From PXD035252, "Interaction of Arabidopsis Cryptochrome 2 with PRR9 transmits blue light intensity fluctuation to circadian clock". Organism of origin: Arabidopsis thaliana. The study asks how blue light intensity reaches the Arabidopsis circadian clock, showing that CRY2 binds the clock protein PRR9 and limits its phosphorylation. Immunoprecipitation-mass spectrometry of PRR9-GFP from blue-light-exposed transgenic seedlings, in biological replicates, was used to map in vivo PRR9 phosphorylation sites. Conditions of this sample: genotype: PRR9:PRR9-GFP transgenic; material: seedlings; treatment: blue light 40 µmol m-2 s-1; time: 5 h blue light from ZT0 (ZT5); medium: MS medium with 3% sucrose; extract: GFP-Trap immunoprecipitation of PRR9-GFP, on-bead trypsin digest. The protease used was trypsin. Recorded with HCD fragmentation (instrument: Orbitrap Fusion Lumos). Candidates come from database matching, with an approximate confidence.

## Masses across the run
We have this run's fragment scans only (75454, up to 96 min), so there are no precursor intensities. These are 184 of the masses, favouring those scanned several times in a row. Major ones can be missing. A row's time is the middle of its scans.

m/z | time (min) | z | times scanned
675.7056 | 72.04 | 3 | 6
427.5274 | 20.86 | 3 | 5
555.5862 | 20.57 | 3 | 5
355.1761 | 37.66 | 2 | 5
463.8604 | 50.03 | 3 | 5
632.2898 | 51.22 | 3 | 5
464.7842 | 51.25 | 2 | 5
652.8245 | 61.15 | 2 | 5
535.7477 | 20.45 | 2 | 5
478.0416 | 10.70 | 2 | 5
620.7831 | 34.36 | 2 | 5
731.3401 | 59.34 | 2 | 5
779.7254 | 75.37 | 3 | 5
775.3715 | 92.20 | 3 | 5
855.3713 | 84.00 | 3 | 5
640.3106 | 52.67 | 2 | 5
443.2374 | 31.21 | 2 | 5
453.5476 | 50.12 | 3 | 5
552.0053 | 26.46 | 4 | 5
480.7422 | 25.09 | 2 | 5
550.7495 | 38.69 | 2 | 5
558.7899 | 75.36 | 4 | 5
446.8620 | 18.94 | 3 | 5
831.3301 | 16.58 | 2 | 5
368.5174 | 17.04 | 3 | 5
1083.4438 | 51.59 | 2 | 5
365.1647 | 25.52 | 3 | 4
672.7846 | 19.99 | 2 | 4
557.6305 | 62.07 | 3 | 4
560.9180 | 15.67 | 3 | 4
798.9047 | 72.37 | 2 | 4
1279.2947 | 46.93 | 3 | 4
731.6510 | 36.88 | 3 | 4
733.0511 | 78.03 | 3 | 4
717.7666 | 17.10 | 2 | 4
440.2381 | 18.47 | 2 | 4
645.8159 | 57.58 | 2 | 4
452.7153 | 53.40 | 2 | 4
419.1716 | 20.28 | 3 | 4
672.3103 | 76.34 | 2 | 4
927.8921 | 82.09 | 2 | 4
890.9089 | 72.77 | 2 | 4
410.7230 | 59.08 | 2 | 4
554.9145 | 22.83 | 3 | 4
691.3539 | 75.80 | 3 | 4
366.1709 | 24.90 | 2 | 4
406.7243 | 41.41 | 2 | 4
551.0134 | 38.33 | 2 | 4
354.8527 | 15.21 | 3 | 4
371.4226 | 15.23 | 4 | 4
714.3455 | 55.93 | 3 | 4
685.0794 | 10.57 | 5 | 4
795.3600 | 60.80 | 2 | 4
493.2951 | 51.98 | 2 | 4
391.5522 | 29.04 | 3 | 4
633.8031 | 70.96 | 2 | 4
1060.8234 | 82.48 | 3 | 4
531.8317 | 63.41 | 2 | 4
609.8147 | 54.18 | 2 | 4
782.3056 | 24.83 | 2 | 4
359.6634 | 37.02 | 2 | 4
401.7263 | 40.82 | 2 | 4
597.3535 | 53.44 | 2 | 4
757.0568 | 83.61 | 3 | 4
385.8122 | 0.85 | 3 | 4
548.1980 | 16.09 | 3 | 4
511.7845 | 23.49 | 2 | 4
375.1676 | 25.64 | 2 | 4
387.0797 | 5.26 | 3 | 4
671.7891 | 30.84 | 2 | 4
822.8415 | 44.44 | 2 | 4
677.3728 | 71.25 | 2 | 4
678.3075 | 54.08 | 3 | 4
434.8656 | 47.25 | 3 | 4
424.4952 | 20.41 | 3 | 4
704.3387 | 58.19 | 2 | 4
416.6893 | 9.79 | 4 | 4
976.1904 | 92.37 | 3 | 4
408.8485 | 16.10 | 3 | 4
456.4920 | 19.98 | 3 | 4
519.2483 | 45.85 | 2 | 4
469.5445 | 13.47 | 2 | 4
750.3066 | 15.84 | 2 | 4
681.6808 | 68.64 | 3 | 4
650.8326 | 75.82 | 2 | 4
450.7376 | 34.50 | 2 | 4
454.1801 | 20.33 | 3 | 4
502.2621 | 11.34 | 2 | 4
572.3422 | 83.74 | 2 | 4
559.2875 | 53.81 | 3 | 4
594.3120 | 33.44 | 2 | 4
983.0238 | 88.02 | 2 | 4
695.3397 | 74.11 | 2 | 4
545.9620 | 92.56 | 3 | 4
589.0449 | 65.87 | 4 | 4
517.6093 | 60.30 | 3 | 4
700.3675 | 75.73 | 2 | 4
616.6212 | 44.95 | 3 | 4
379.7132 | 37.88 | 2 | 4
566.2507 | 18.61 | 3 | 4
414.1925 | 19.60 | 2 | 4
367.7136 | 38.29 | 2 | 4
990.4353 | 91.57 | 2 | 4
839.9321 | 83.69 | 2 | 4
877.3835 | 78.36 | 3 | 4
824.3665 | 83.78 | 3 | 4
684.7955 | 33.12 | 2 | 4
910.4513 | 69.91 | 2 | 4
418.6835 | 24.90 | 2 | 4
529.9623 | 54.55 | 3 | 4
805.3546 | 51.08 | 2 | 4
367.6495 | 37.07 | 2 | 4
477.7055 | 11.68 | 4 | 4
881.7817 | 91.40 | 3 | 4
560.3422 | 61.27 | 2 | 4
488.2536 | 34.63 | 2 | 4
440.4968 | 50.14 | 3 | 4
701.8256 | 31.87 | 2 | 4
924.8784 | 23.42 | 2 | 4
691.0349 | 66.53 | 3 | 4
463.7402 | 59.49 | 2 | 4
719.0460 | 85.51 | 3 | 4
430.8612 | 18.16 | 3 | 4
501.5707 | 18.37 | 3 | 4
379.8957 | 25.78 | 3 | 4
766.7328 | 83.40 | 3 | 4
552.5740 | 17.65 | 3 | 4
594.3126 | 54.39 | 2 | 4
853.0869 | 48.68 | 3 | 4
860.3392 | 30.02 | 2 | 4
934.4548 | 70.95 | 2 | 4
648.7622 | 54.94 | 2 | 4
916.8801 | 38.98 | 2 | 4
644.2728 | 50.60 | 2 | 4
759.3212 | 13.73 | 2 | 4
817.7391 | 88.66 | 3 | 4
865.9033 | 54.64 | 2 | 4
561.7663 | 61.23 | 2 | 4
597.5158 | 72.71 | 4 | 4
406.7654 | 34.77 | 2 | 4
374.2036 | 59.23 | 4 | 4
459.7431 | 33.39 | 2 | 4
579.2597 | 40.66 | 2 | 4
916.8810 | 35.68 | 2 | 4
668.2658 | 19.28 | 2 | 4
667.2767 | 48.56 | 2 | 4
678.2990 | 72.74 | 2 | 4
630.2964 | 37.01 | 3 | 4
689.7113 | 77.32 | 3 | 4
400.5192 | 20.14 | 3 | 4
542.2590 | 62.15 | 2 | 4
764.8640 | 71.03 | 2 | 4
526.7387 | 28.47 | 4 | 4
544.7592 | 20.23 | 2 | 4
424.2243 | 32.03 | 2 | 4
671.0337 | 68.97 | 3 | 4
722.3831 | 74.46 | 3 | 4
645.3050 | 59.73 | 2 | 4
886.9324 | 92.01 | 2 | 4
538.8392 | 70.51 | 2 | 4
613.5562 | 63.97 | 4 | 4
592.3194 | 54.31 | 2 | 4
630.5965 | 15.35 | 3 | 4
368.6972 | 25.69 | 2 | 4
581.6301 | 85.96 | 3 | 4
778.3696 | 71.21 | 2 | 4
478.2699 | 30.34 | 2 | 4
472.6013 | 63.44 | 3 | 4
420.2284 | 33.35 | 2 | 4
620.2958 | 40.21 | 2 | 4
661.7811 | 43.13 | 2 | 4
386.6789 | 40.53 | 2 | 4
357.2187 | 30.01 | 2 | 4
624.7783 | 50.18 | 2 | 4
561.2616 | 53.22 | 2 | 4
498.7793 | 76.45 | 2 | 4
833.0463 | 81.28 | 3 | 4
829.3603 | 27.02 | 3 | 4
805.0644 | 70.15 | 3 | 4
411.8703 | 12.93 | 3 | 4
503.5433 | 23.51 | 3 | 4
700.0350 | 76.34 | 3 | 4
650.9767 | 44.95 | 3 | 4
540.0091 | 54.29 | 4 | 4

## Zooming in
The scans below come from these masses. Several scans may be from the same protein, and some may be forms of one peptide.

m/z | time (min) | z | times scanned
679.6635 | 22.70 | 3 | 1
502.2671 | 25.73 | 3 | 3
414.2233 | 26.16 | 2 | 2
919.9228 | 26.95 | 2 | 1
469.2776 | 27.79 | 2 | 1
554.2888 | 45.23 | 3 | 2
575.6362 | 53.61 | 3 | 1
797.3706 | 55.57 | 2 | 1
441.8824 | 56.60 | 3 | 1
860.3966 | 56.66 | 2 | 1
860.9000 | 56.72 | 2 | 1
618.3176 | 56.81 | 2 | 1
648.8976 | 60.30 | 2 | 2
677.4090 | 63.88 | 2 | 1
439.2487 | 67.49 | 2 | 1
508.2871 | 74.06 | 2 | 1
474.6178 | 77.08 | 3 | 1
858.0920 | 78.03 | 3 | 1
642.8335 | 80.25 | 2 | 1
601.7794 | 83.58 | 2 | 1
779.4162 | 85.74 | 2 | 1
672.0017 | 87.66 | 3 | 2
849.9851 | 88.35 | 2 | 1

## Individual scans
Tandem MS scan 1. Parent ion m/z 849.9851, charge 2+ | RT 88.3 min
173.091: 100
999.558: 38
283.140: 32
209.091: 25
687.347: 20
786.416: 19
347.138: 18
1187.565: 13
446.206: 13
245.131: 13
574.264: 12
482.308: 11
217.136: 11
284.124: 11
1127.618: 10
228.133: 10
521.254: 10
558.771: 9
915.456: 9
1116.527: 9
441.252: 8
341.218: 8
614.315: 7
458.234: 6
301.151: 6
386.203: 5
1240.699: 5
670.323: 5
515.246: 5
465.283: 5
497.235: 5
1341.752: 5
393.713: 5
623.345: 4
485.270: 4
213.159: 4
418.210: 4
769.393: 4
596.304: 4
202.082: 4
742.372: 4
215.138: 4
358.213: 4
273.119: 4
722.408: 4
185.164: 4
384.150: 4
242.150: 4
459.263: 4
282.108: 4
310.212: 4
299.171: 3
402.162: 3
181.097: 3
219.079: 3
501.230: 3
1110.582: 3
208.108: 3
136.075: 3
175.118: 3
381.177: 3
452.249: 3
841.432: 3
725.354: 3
Leading candidate: MIITLQPGYSIPPLR, very high
Source protein: Large ribosomal subunit protein uL23cz/uL23cy (rpl23-A, P61845)
Interpreted peaks:
immonium Y	136.075
y1	175.118
a2	217.136
b2	245.131
internal QPG	283.140
b3	358.213
b4-H2O	441.252
b4	459.263
y4-NH3	465.283
y4	482.308
y9	999.558
y10-NH3	1110.582
y10	1127.618
y11	1240.699
y12	1341.752

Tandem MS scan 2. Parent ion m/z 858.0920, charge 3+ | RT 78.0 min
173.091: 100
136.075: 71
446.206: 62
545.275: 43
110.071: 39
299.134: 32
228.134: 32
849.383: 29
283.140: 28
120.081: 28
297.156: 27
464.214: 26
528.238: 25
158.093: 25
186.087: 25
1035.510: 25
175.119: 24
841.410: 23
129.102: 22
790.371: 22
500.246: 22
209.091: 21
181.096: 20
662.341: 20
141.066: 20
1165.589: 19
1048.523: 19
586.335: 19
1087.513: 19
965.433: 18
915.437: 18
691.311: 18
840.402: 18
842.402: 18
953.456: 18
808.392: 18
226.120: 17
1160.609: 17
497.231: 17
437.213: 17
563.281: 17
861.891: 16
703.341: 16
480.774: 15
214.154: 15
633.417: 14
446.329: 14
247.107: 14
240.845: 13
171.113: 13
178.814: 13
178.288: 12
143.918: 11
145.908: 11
Leading candidate: unassigned

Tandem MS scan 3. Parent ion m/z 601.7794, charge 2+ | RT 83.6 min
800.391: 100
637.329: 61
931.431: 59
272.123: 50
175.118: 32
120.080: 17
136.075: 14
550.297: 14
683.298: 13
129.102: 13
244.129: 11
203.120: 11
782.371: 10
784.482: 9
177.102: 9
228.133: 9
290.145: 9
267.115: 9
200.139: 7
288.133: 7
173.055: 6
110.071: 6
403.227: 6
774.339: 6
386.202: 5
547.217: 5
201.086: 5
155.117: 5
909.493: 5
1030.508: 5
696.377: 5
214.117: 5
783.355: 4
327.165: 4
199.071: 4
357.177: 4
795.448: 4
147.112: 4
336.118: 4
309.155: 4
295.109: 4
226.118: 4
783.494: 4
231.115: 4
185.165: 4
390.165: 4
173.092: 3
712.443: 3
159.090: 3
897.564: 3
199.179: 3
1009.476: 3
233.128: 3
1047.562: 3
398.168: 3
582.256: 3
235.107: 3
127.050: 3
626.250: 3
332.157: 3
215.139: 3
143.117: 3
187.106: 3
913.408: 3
Leading candidate: GDVMYSFLDR, very high
Source protein: Large ribosomal subunit protein uL5c (RPL5, O04603)
Interpreted peaks:
immonium F	120.080
immonium Y	136.075
b2	173.055
y1	175.118
internal VM-CO	203.120
internal VM	231.115
internal SF	235.107
a3	244.129
internal MY-CO	267.115
b3	272.123
y2	290.145
internal MY	295.109
y3-NH3	386.202
internal YSF	398.168
y3	403.227
y4	550.297
y5	637.329
y6	800.391
b8	913.408
y7	931.431
y8	1030.508

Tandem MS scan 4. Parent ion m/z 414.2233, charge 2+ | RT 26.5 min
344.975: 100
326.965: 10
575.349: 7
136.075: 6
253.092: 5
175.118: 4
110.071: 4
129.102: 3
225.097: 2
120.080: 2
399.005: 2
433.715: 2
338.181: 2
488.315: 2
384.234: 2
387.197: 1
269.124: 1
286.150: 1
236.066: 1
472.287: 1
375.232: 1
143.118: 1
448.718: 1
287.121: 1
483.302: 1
Leading candidate: DHSISLR, very high
Source protein: DNA-directed RNA polymerase II subunit 2 (NRPB2, P38420)
Interpreted peaks:
immonium H	110.071
y1	175.118
a2	225.097
b2	253.092
y3	375.232
y4	488.315
y5	575.349

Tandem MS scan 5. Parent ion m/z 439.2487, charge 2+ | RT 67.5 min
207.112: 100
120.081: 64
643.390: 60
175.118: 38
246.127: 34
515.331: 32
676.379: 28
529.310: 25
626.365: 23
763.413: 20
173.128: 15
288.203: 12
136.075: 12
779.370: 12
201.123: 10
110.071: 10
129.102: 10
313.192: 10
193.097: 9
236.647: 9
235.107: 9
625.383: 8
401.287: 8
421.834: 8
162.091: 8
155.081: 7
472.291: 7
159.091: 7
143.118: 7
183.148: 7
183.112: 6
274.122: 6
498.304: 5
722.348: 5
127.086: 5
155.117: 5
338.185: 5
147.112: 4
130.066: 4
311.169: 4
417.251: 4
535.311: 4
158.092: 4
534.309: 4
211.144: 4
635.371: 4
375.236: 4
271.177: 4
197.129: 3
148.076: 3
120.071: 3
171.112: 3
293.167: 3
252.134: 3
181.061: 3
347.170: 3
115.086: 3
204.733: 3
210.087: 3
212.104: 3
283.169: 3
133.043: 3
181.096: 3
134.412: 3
Leading candidate: SFQNLLR, very high
Source protein: hypothetical protein (AT9943_LOCUS19608, A0A7G2F8W7)
Interpreted peaks:
immonium F	120.081
y1-NH3	158.092
y1	175.118
a2	207.112
b2	235.107
y2-NH3	271.177
y2	288.203
y3	401.287
y4-NH3	498.304
y4	515.331
y5-NH3	626.365
y5	643.390

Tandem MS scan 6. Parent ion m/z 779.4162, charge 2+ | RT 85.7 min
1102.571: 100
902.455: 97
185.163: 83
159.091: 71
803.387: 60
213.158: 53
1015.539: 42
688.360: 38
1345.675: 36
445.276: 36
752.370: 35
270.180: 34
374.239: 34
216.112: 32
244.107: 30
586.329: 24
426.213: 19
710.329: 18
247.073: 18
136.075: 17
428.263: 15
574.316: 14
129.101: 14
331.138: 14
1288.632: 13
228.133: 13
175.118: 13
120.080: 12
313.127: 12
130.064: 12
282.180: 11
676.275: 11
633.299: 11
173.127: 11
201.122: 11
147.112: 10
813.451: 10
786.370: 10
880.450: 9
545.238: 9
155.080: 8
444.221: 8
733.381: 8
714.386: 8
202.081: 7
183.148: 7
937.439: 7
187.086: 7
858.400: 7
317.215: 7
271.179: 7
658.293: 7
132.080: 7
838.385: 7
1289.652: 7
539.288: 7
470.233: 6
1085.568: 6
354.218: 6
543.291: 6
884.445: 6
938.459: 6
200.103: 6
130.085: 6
Leading candidate: VLGWSIVDNEAGGLK, very high
Source protein: Probable pterin-4-alpha-carbinolamine dehydratase, chloroplastic (ATP1, Q9LU63)
Interpreted peaks:
y1-H2O	129.101
y1-NH3	130.085
y1	147.112
immonium W	159.091
internal SI-CO	173.127
a2	185.163
internal SI	201.122
b2	213.158
internal GW-CO	216.112
internal GGL	228.133
internal GW	244.107
b3	270.180
internal GWS-H2O	313.127
y3	317.215
internal GWS	331.138
y4	374.239
internal LGWS	444.221
y5	445.276
b5	543.291
y6	574.316
y7	688.360
y8	803.387
y9-H2O	884.445
y9	902.455
y10	1015.539
y11	1102.571
y13	1345.675

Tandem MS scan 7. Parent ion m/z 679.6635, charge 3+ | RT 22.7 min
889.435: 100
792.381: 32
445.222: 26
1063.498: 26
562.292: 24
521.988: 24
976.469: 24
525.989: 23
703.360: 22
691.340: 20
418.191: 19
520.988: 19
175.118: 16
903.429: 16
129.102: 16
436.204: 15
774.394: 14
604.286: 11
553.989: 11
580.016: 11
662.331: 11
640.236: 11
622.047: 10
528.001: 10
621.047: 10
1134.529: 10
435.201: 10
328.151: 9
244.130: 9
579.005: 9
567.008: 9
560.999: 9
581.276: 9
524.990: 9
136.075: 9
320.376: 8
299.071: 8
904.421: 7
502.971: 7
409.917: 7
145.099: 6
Leading candidate: AKETSSVAEASSPTESQATR, very high
Source protein: At1g75190 (At1g75190, Q9FRL0)
Interpreted peaks:
y1	175.118
internal PTE	328.151
y8++	445.222
y5	562.292
b6	604.286
y6	691.340
b7	703.360
b8	774.394
y7	792.381
y8	889.435
b9	903.429
y9	976.469
y10	1063.498
y11	1134.529

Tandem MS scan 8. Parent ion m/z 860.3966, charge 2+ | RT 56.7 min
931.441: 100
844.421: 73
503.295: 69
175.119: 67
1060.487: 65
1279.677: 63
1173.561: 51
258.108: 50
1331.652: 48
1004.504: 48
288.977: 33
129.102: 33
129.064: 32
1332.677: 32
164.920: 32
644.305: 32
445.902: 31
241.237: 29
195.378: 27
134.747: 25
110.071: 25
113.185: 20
Leading candidate: AGEMGTLESPEDQSIR, very high
Source protein: Zinc finger CCCH domain-containing protein 25 (At2g29580, Q9ZW36)
Interpreted peaks:
b2	129.064
y1	175.119
b3	258.108
y4	503.295
y7	844.421
y8	931.441
y9	1060.487
y10	1173.561
y12	1331.652

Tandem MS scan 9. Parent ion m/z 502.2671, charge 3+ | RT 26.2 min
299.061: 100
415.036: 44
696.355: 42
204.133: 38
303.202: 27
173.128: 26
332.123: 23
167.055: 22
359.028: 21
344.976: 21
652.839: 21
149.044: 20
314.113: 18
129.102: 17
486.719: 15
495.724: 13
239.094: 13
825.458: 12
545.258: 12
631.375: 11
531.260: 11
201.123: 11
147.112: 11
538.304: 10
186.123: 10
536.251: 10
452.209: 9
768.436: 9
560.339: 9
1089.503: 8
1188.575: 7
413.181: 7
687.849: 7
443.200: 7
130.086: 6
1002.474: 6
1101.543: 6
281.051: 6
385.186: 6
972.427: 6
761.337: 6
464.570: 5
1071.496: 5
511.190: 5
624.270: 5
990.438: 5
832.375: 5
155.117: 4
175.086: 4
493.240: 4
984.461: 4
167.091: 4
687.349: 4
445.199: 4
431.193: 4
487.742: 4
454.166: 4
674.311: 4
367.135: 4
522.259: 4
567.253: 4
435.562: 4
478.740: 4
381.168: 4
Leading candidate: LSGGDHIH[Carbamidomethyl]AGTVVGK, low or LSGGDH[Carbamidomethyl]IHAGTVVGK, very low
Localization is not certain.
Source protein: Ribulose bisphosphate carboxylase large chain (rbcL, O03042), if the peptide is right
Interpreted peaks (first sequence):
y1-H2O	129.102
y1-NH3	130.086
y1	147.112
a2	173.128
y2-H2O	186.123
b2	201.123
y2	204.133
y3	303.202
internal GGDH	367.135
y13+++	435.562
y14+++	464.570
y10++	538.304
y6	560.339
b6	567.253
y7	631.375
y13++	652.839
y14-H2O++	687.349
y14-H2O++ isotope	687.849
y14++	696.355
y8	825.458
b10-H2O	984.461
b10	1002.474

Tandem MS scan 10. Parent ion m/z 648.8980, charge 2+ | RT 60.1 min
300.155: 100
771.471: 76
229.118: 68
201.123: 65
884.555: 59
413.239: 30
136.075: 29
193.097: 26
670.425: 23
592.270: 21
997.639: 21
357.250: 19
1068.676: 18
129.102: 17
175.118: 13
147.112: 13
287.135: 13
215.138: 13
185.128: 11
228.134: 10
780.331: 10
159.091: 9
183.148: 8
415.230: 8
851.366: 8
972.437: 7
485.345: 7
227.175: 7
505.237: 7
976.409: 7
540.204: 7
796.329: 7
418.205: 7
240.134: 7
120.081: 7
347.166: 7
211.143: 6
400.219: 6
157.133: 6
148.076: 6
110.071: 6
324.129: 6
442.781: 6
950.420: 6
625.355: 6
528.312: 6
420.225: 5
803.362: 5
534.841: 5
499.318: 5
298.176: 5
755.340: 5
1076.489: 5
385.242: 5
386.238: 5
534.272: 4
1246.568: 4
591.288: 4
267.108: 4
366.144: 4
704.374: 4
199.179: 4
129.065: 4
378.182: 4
Leading candidate: DIALITGQKPIK, very high
Source protein: Large ribosomal subunit protein uL5c (RPL5, O04603)
Interpreted peaks:
y1-H2O	129.102
y1	147.112
internal IA-CO	157.133
internal PI-CO	183.148
internal IA	185.128
internal LI-CO	199.179
a2	201.123
internal PI	211.143
internal IT	215.138
internal LI	227.175
b2	229.118
internal TGQ	287.135
b3	300.155
y3	357.250
a4	385.242
y7++	386.238
internal ITGQ	400.219
b4	413.239
internal TGQK	415.230
y8++	442.781
y4	485.345
y9++	499.318
y10++	534.841
y6	670.425
y7	771.471
y8	884.555
y9	997.639
y10	1068.676

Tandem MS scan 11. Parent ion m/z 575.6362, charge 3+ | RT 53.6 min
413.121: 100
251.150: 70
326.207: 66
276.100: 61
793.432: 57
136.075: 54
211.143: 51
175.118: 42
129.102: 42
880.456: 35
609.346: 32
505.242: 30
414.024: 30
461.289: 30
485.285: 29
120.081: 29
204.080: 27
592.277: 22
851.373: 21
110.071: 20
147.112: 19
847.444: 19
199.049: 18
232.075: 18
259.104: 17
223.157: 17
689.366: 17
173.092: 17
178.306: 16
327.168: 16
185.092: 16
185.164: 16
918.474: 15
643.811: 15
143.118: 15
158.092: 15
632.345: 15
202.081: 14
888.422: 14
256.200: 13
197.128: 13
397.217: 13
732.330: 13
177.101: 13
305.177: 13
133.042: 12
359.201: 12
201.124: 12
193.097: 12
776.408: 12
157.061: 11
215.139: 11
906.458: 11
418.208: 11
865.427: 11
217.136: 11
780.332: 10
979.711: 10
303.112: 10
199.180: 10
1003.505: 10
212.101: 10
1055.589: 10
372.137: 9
Leading candidate: SNGLTTASLSPSPSLHR, moderate
Source protein: Uncharacterized protein (AXX17_At2g15340, A0A178VVV6), if the peptide is right
Interpreted peaks:
immonium H	110.071
y1-NH3	158.092
y1	175.118
b2	202.081
b3	259.104
y5++	305.177
y7++	397.217
y5	609.346
y7-NH3	776.408
y7	793.432
y8	880.456

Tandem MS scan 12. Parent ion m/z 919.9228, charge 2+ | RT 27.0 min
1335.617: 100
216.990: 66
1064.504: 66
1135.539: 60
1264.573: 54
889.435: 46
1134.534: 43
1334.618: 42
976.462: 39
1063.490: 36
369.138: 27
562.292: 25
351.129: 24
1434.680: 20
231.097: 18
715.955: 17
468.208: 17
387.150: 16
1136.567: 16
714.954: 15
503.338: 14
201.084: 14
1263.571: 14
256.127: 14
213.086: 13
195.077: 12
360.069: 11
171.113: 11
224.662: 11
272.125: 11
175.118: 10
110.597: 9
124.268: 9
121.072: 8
Leading candidate: ETSSVAEASSPTESQATR with an M+1 precursor, very high
Source protein: At1g75190 (At1g75190, Q9FRL0)
Interpreted peaks:
y1	175.118
b2-H2O	213.086
b2	231.097
internal AEA	272.125
b4-H2O	387.150
y5	562.292
y8	889.435
y9	976.462
y10	1063.490
y11	1134.534
y11 isotope	1135.539
y12	1263.571
y12 isotope	1264.573
y13	1334.618
y13 isotope	1335.617

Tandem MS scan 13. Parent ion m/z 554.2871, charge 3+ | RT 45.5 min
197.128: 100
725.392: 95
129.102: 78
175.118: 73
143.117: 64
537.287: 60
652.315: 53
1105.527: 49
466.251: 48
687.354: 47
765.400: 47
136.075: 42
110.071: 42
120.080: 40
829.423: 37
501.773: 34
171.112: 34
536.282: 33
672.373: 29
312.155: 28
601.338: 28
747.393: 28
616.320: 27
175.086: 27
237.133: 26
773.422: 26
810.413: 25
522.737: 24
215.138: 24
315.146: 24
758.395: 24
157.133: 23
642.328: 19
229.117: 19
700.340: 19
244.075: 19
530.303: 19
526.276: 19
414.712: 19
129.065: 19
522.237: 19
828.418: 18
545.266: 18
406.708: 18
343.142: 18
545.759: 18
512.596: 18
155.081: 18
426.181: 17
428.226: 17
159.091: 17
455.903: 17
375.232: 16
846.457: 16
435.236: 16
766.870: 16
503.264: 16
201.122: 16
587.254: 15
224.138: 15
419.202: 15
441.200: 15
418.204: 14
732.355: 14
Leading candidate: KAGWLPDNDKTYPR, high
Source protein: Arginine--tRNA ligase, chloroplastic/mitochondrial (EMB1027, O23247)
Interpreted peaks:
b3-H2O++	120.080
immonium Y	136.075
immonium W	159.091
y1	175.118
y3-NH3	418.204
y3	435.236
y4	536.282
y13++	766.870
y9	1105.527

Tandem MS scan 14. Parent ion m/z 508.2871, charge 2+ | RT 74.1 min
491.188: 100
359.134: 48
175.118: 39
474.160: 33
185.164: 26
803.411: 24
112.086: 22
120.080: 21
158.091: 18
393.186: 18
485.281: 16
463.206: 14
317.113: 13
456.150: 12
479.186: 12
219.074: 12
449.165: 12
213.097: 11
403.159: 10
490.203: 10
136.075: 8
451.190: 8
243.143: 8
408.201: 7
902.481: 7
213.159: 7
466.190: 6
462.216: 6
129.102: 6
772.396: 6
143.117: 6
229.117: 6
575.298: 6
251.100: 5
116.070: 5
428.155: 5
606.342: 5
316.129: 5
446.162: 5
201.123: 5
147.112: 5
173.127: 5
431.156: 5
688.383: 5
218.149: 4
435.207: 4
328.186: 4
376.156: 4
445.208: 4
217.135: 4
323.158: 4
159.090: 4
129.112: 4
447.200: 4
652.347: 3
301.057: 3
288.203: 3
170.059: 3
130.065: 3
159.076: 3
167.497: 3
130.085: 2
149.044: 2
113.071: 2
Leading candidate: LVDLLDEAK, high
Source protein: Arginine--tRNA ligase, chloroplastic/mitochondrial (EMB1027, O23247)
Interpreted peaks:
y1-H2O	129.102
y1-NH3	130.085
y1	147.112
a2	185.164
y2-NH3	201.123
b2	213.159
y2	218.149
b3	328.186
y4	462.216
y5	575.298
y6	688.383
y7	803.411
y8	902.481

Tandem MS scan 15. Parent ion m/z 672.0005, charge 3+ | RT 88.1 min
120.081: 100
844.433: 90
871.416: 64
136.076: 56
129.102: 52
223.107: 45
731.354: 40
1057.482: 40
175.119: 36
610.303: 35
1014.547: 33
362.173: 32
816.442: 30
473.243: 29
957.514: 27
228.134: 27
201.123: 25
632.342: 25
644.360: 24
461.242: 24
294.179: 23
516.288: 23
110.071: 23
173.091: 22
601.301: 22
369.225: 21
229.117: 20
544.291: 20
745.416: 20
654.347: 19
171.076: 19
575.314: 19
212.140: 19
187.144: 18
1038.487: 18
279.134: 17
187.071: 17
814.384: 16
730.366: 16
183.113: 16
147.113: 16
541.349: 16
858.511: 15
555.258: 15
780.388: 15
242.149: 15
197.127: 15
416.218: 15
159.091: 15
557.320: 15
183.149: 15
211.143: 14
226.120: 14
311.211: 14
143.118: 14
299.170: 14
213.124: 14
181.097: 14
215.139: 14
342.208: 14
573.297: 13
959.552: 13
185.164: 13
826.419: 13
Leading candidate: NFRPESLLGEGGFGC[Carbamidomethyl]VFK, very high
Source protein: Serine/threonine-protein kinase PBL34 (PBL34, Q9LFP7) (or a close relative)
Interpreted peaks:
immonium F	120.081
y1-H2O	129.102
y1	147.113
y3++	197.127
y2	294.179
y5	610.303
b6	731.354
y7	814.384
a7	816.442
b7-H2O	826.419
b7	844.433
y8	871.416
b8	957.514
b9	1014.547
y10	1057.482

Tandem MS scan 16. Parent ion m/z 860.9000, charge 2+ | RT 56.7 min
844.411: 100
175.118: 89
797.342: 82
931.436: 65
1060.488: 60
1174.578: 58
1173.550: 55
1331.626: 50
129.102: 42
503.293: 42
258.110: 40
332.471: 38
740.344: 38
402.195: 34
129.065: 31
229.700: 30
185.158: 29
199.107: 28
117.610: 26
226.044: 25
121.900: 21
Leading candidate: AGEMGTLESPEDQSIR with an M+1 precursor, very high
Source protein: Zinc finger CCCH domain-containing protein 25 (At2g29580, Q9ZW36)
Interpreted peaks:
b2	129.065
y1	175.118
b3	258.110
y4	503.293
y7	844.411
y8	931.436
y9	1060.488
y10	1173.550
y12	1331.626

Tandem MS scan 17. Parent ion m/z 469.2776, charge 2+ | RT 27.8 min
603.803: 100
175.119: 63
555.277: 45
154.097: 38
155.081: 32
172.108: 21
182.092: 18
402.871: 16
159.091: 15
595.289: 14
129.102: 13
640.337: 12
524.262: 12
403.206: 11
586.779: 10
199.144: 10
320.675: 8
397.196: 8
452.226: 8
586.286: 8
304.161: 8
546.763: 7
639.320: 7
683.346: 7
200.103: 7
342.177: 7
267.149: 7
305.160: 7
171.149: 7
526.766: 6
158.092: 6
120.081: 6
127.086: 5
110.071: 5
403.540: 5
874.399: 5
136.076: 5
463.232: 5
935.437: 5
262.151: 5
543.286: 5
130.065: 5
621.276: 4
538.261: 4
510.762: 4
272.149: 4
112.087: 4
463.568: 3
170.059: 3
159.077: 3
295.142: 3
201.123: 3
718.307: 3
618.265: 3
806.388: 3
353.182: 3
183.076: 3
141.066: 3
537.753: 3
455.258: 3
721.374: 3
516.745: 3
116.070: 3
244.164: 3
Leading candidate: VVVPPPSSR, very high
Source protein: At1g75190 (At1g75190, Q9FRL0)
Interpreted peaks:
immonium R-NH3	112.087
y1-NH3	158.092
a2	171.149
y1	175.119
b2	199.144
y2	262.151
y5++	272.149
y6++	320.675
y5	543.286
y6	640.337

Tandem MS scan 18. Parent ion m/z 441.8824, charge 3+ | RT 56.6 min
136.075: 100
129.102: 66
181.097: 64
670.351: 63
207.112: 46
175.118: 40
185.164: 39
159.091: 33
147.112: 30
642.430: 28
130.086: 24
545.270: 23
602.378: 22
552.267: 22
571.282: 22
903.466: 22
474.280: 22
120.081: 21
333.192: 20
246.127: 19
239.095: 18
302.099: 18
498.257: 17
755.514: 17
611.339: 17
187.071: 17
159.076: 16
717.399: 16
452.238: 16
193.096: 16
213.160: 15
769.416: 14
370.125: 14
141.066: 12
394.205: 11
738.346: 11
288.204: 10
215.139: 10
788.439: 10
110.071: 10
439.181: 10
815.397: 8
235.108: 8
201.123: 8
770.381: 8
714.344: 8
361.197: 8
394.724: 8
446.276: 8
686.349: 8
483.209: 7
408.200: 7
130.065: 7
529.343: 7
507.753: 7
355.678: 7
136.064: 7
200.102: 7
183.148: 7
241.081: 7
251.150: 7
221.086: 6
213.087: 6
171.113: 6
Leading candidate: AYGEDADKWIR, very high
Source protein: F18B13.11 protein (F19K16.1, Q9S7T4)
Interpreted peaks:
immonium Y	136.075
immonium W	159.091
y1	175.118
a2	207.112
b2	235.108
y2	288.204
internal GED	302.099
y6++	394.724
y7++	452.238
y3	474.280
y8-H2O++	507.753
y9++	545.270
y4	602.378
y5	717.399
y6	788.439
y7	903.466

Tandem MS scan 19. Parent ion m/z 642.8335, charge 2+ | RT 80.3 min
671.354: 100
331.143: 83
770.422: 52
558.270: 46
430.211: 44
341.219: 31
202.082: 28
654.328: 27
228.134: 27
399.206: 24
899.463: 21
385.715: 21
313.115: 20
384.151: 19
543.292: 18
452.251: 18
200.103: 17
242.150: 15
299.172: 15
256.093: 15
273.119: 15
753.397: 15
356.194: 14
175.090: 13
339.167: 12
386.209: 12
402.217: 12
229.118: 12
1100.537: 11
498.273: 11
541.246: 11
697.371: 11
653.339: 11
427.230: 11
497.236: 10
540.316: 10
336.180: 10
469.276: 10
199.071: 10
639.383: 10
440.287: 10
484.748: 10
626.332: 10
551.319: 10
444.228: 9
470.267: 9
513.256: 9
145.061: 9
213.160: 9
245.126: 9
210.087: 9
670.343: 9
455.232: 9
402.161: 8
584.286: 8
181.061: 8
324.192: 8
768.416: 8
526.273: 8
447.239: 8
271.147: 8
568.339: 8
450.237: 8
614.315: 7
Leading candidate: none found

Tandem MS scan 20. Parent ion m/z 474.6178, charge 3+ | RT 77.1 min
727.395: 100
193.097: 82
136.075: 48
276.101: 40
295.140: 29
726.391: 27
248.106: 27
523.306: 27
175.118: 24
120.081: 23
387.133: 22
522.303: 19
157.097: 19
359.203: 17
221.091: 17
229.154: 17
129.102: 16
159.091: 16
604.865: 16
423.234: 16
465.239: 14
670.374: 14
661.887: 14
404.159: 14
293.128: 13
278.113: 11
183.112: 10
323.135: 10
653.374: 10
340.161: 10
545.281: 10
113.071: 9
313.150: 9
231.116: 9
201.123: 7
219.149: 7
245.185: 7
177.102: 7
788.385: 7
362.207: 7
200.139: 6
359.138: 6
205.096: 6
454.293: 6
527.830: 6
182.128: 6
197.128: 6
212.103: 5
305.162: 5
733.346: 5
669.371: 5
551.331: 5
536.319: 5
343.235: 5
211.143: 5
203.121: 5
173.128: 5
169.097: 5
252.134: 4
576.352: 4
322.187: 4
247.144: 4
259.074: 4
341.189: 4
Leading candidate: VNGPFGVIRPPLR, high
Source protein: 12S seed storage protein CRB (CRB, P15456)
Interpreted peaks:
immonium F	120.081
y1	175.118
y8++	454.293
y9++	527.830
y10++	576.352
y11++	604.865
y12-NH3++	653.374
y12++	661.887
Another precursor seems to contribute: GYGFVTFR, 2+, precursor 473.74. Ions: b2 221.091, b3 278.113, y2 322.187, y3 423.234, y4 522.303, y5 669.371, y6 726.391

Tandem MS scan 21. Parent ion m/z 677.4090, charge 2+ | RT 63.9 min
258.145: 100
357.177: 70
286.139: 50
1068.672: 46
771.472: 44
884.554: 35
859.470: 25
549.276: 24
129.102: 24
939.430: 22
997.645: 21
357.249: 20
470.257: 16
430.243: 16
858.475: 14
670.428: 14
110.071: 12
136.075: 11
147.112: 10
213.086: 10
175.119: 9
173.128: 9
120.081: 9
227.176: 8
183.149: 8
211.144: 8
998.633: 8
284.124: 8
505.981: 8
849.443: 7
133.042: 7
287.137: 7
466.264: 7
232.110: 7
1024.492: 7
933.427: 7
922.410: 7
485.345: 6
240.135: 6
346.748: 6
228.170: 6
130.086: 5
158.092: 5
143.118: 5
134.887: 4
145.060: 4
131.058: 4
Compared with scan 10, the neutral mass is about 57.02 Da heavier. The peaks in common include scan 10's y1, y3, y4, y6, y7, y8, y9 and y10. Shifted by that mass: that scan's b2 to 286.139, b3 to 357.177, b4 to 470.257.
Leading candidate: [Carbamidomethyl]-DIALITGQKPIK, low or D[Carbamidomethyl]IALITGQKPIK, very low
Localization is not certain.
Source protein: Large ribosomal subunit protein uL5c (RPL5, O04603), if the peptide is right
Interpreted peaks (first sequence):
y1-H2O	129.102
y1-NH3	130.086
a1	145.060
y1	147.112
internal PI-CO	183.149
internal PI	211.144
internal LI	227.176
a2	258.145
b2	286.139
internal TGQ	287.137
b3	357.177
y3	357.249
b4	470.257
y4	485.345
y6	670.428
y7	771.472
y8	884.554
y9	997.645
y10	1068.672

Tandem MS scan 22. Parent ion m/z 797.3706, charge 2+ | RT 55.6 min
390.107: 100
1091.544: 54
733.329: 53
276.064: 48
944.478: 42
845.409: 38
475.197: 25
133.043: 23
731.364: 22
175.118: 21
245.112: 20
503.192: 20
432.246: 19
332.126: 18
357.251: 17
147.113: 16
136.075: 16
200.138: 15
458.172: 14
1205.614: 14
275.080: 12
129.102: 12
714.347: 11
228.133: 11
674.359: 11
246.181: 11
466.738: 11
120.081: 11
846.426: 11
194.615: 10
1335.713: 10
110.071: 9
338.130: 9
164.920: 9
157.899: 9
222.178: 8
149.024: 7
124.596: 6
Leading candidate: C[Carbamidomethyl]DNIFVNGNQGEVK, very high
Source protein: Serine/threonine-protein kinase WNK1 (WNK1, Q9CAV6)
Interpreted peaks:
immonium F	120.081
y1-H2O	129.102
a1	133.043
y1	147.113
internal NI-CO	200.138
internal NI	228.133
y2	246.181
b2	276.064
b3	390.107
y4	432.246
a4	475.197
b4	503.192
y7-NH3	714.347
y7	731.364
y8	845.409
y9	944.478
y10	1091.544

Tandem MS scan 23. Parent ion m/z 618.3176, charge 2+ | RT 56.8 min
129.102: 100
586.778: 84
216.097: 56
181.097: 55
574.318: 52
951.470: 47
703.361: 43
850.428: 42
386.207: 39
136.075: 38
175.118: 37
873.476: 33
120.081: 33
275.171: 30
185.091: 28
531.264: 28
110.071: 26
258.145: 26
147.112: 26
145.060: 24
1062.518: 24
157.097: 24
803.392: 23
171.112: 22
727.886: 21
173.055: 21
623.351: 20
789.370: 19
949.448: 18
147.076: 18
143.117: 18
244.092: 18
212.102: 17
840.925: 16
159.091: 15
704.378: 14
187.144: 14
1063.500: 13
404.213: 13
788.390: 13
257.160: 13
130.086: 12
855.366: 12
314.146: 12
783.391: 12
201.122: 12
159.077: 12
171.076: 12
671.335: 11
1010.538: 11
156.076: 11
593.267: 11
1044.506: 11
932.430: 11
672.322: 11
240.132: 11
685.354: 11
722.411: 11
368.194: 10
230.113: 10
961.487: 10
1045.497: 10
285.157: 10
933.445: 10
Leading candidate: GVQTFEGLEQK, very high
Source protein: hypothetical protein (AT9943_LOCUS19749, A0A7G2FG86)
Interpreted peaks:
immonium F	120.081
a2	129.102
y1-NH3	130.086
y1	147.112
b2	157.097
a3	257.160
y2-NH3	258.145
y2	275.171
b3	285.157
b4-H2O	368.194
b4	386.207
y3	404.213
y9-H2O++	531.264
y5	574.318
y6-H2O	685.354
y6	703.361
y7	850.428
y8	951.470

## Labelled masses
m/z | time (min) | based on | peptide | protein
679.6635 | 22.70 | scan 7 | AKETSSVAEASSPTESQATR | At1g75190 (Q9FRL0)
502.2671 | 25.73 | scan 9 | LSGGDHIH[Carbamidomethyl]AGTVVGK (uncertain) | rbcL, if the peptide is right
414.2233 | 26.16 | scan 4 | DHSISLR | NRPB2
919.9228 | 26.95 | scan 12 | ETSSVAEASSPTESQATR with an M+1 precursor | At1g75190 (Q9FRL0)
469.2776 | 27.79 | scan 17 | VVVPPPSSR | At1g75190 (Q9FRL0)
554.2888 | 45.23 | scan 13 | KAGWLPDNDKTYPR | EMB1027
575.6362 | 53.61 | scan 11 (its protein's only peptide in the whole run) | SNGLTTASLSPSPSLHR (uncertain) | Uncharacterized protein (A0A178VVV6), if the peptide is right (rests on one peptide)
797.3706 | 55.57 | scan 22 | C[Carbamidomethyl]DNIFVNGNQGEVK | WNK1
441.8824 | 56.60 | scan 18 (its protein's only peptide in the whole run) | AYGEDADKWIR | F19K16.1 (rests on one peptide)
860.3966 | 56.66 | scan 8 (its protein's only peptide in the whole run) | AGEMGTLESPEDQSIR | At2g29580 (rests on one peptide)
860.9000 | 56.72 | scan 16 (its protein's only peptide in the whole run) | AGEMGTLESPEDQSIR with an M+1 precursor | At2g29580 (rests on one peptide)
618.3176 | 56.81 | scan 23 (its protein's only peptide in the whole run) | GVQTFEGLEQK | hypothetical protein (A0A7G2FG86) (rests on one peptide)
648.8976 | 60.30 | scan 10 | DIALITGQKPIK | RPL5
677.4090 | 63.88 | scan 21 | [Carbamidomethyl]-DIALITGQKPIK (uncertain) | RPL5, if the peptide is right
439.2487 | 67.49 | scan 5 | SFQNLLR | hypothetical protein (A0A7G2F8W7)
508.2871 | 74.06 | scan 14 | LVDLLDEAK | EMB1027
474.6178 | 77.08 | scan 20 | VNGPFGVIRPPLR | CRB
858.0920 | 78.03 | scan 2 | unknown | -
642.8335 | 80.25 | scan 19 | unknown | -
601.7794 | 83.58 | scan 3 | GDVMYSFLDR | RPL5
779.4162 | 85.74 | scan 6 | VLGWSIVDNEAGGLK | ATP1
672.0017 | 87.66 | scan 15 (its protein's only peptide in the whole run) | NFRPESLLGEGGFGC[Carbamidomethyl]VFK | PBL34 (or a close relative) (rests on one peptide)
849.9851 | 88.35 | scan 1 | MIITLQPGYSIPPLR | rpl23-A

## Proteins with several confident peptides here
- Scans 3 and 10: 2 peptides of Large ribosomal subunit protein uL5c (RPL5, O04603). These scans cover residues 111-122 and 148-157 of its 262 residues. Scan 21 may belong here too.
- Scans 7, 12 and 17: 3 peptides of At1g75190 (At1g75190, Q9FRL0). These scans cover residues 9-28 and 111-119 of its 131 residues.
- Scans 13 and 14: 2 peptides of Arginine--tRNA ligase, chloroplastic/mitochondrial (EMB1027, O23247). These scans cover residues 415-428 and 455-463 of its 642 residues.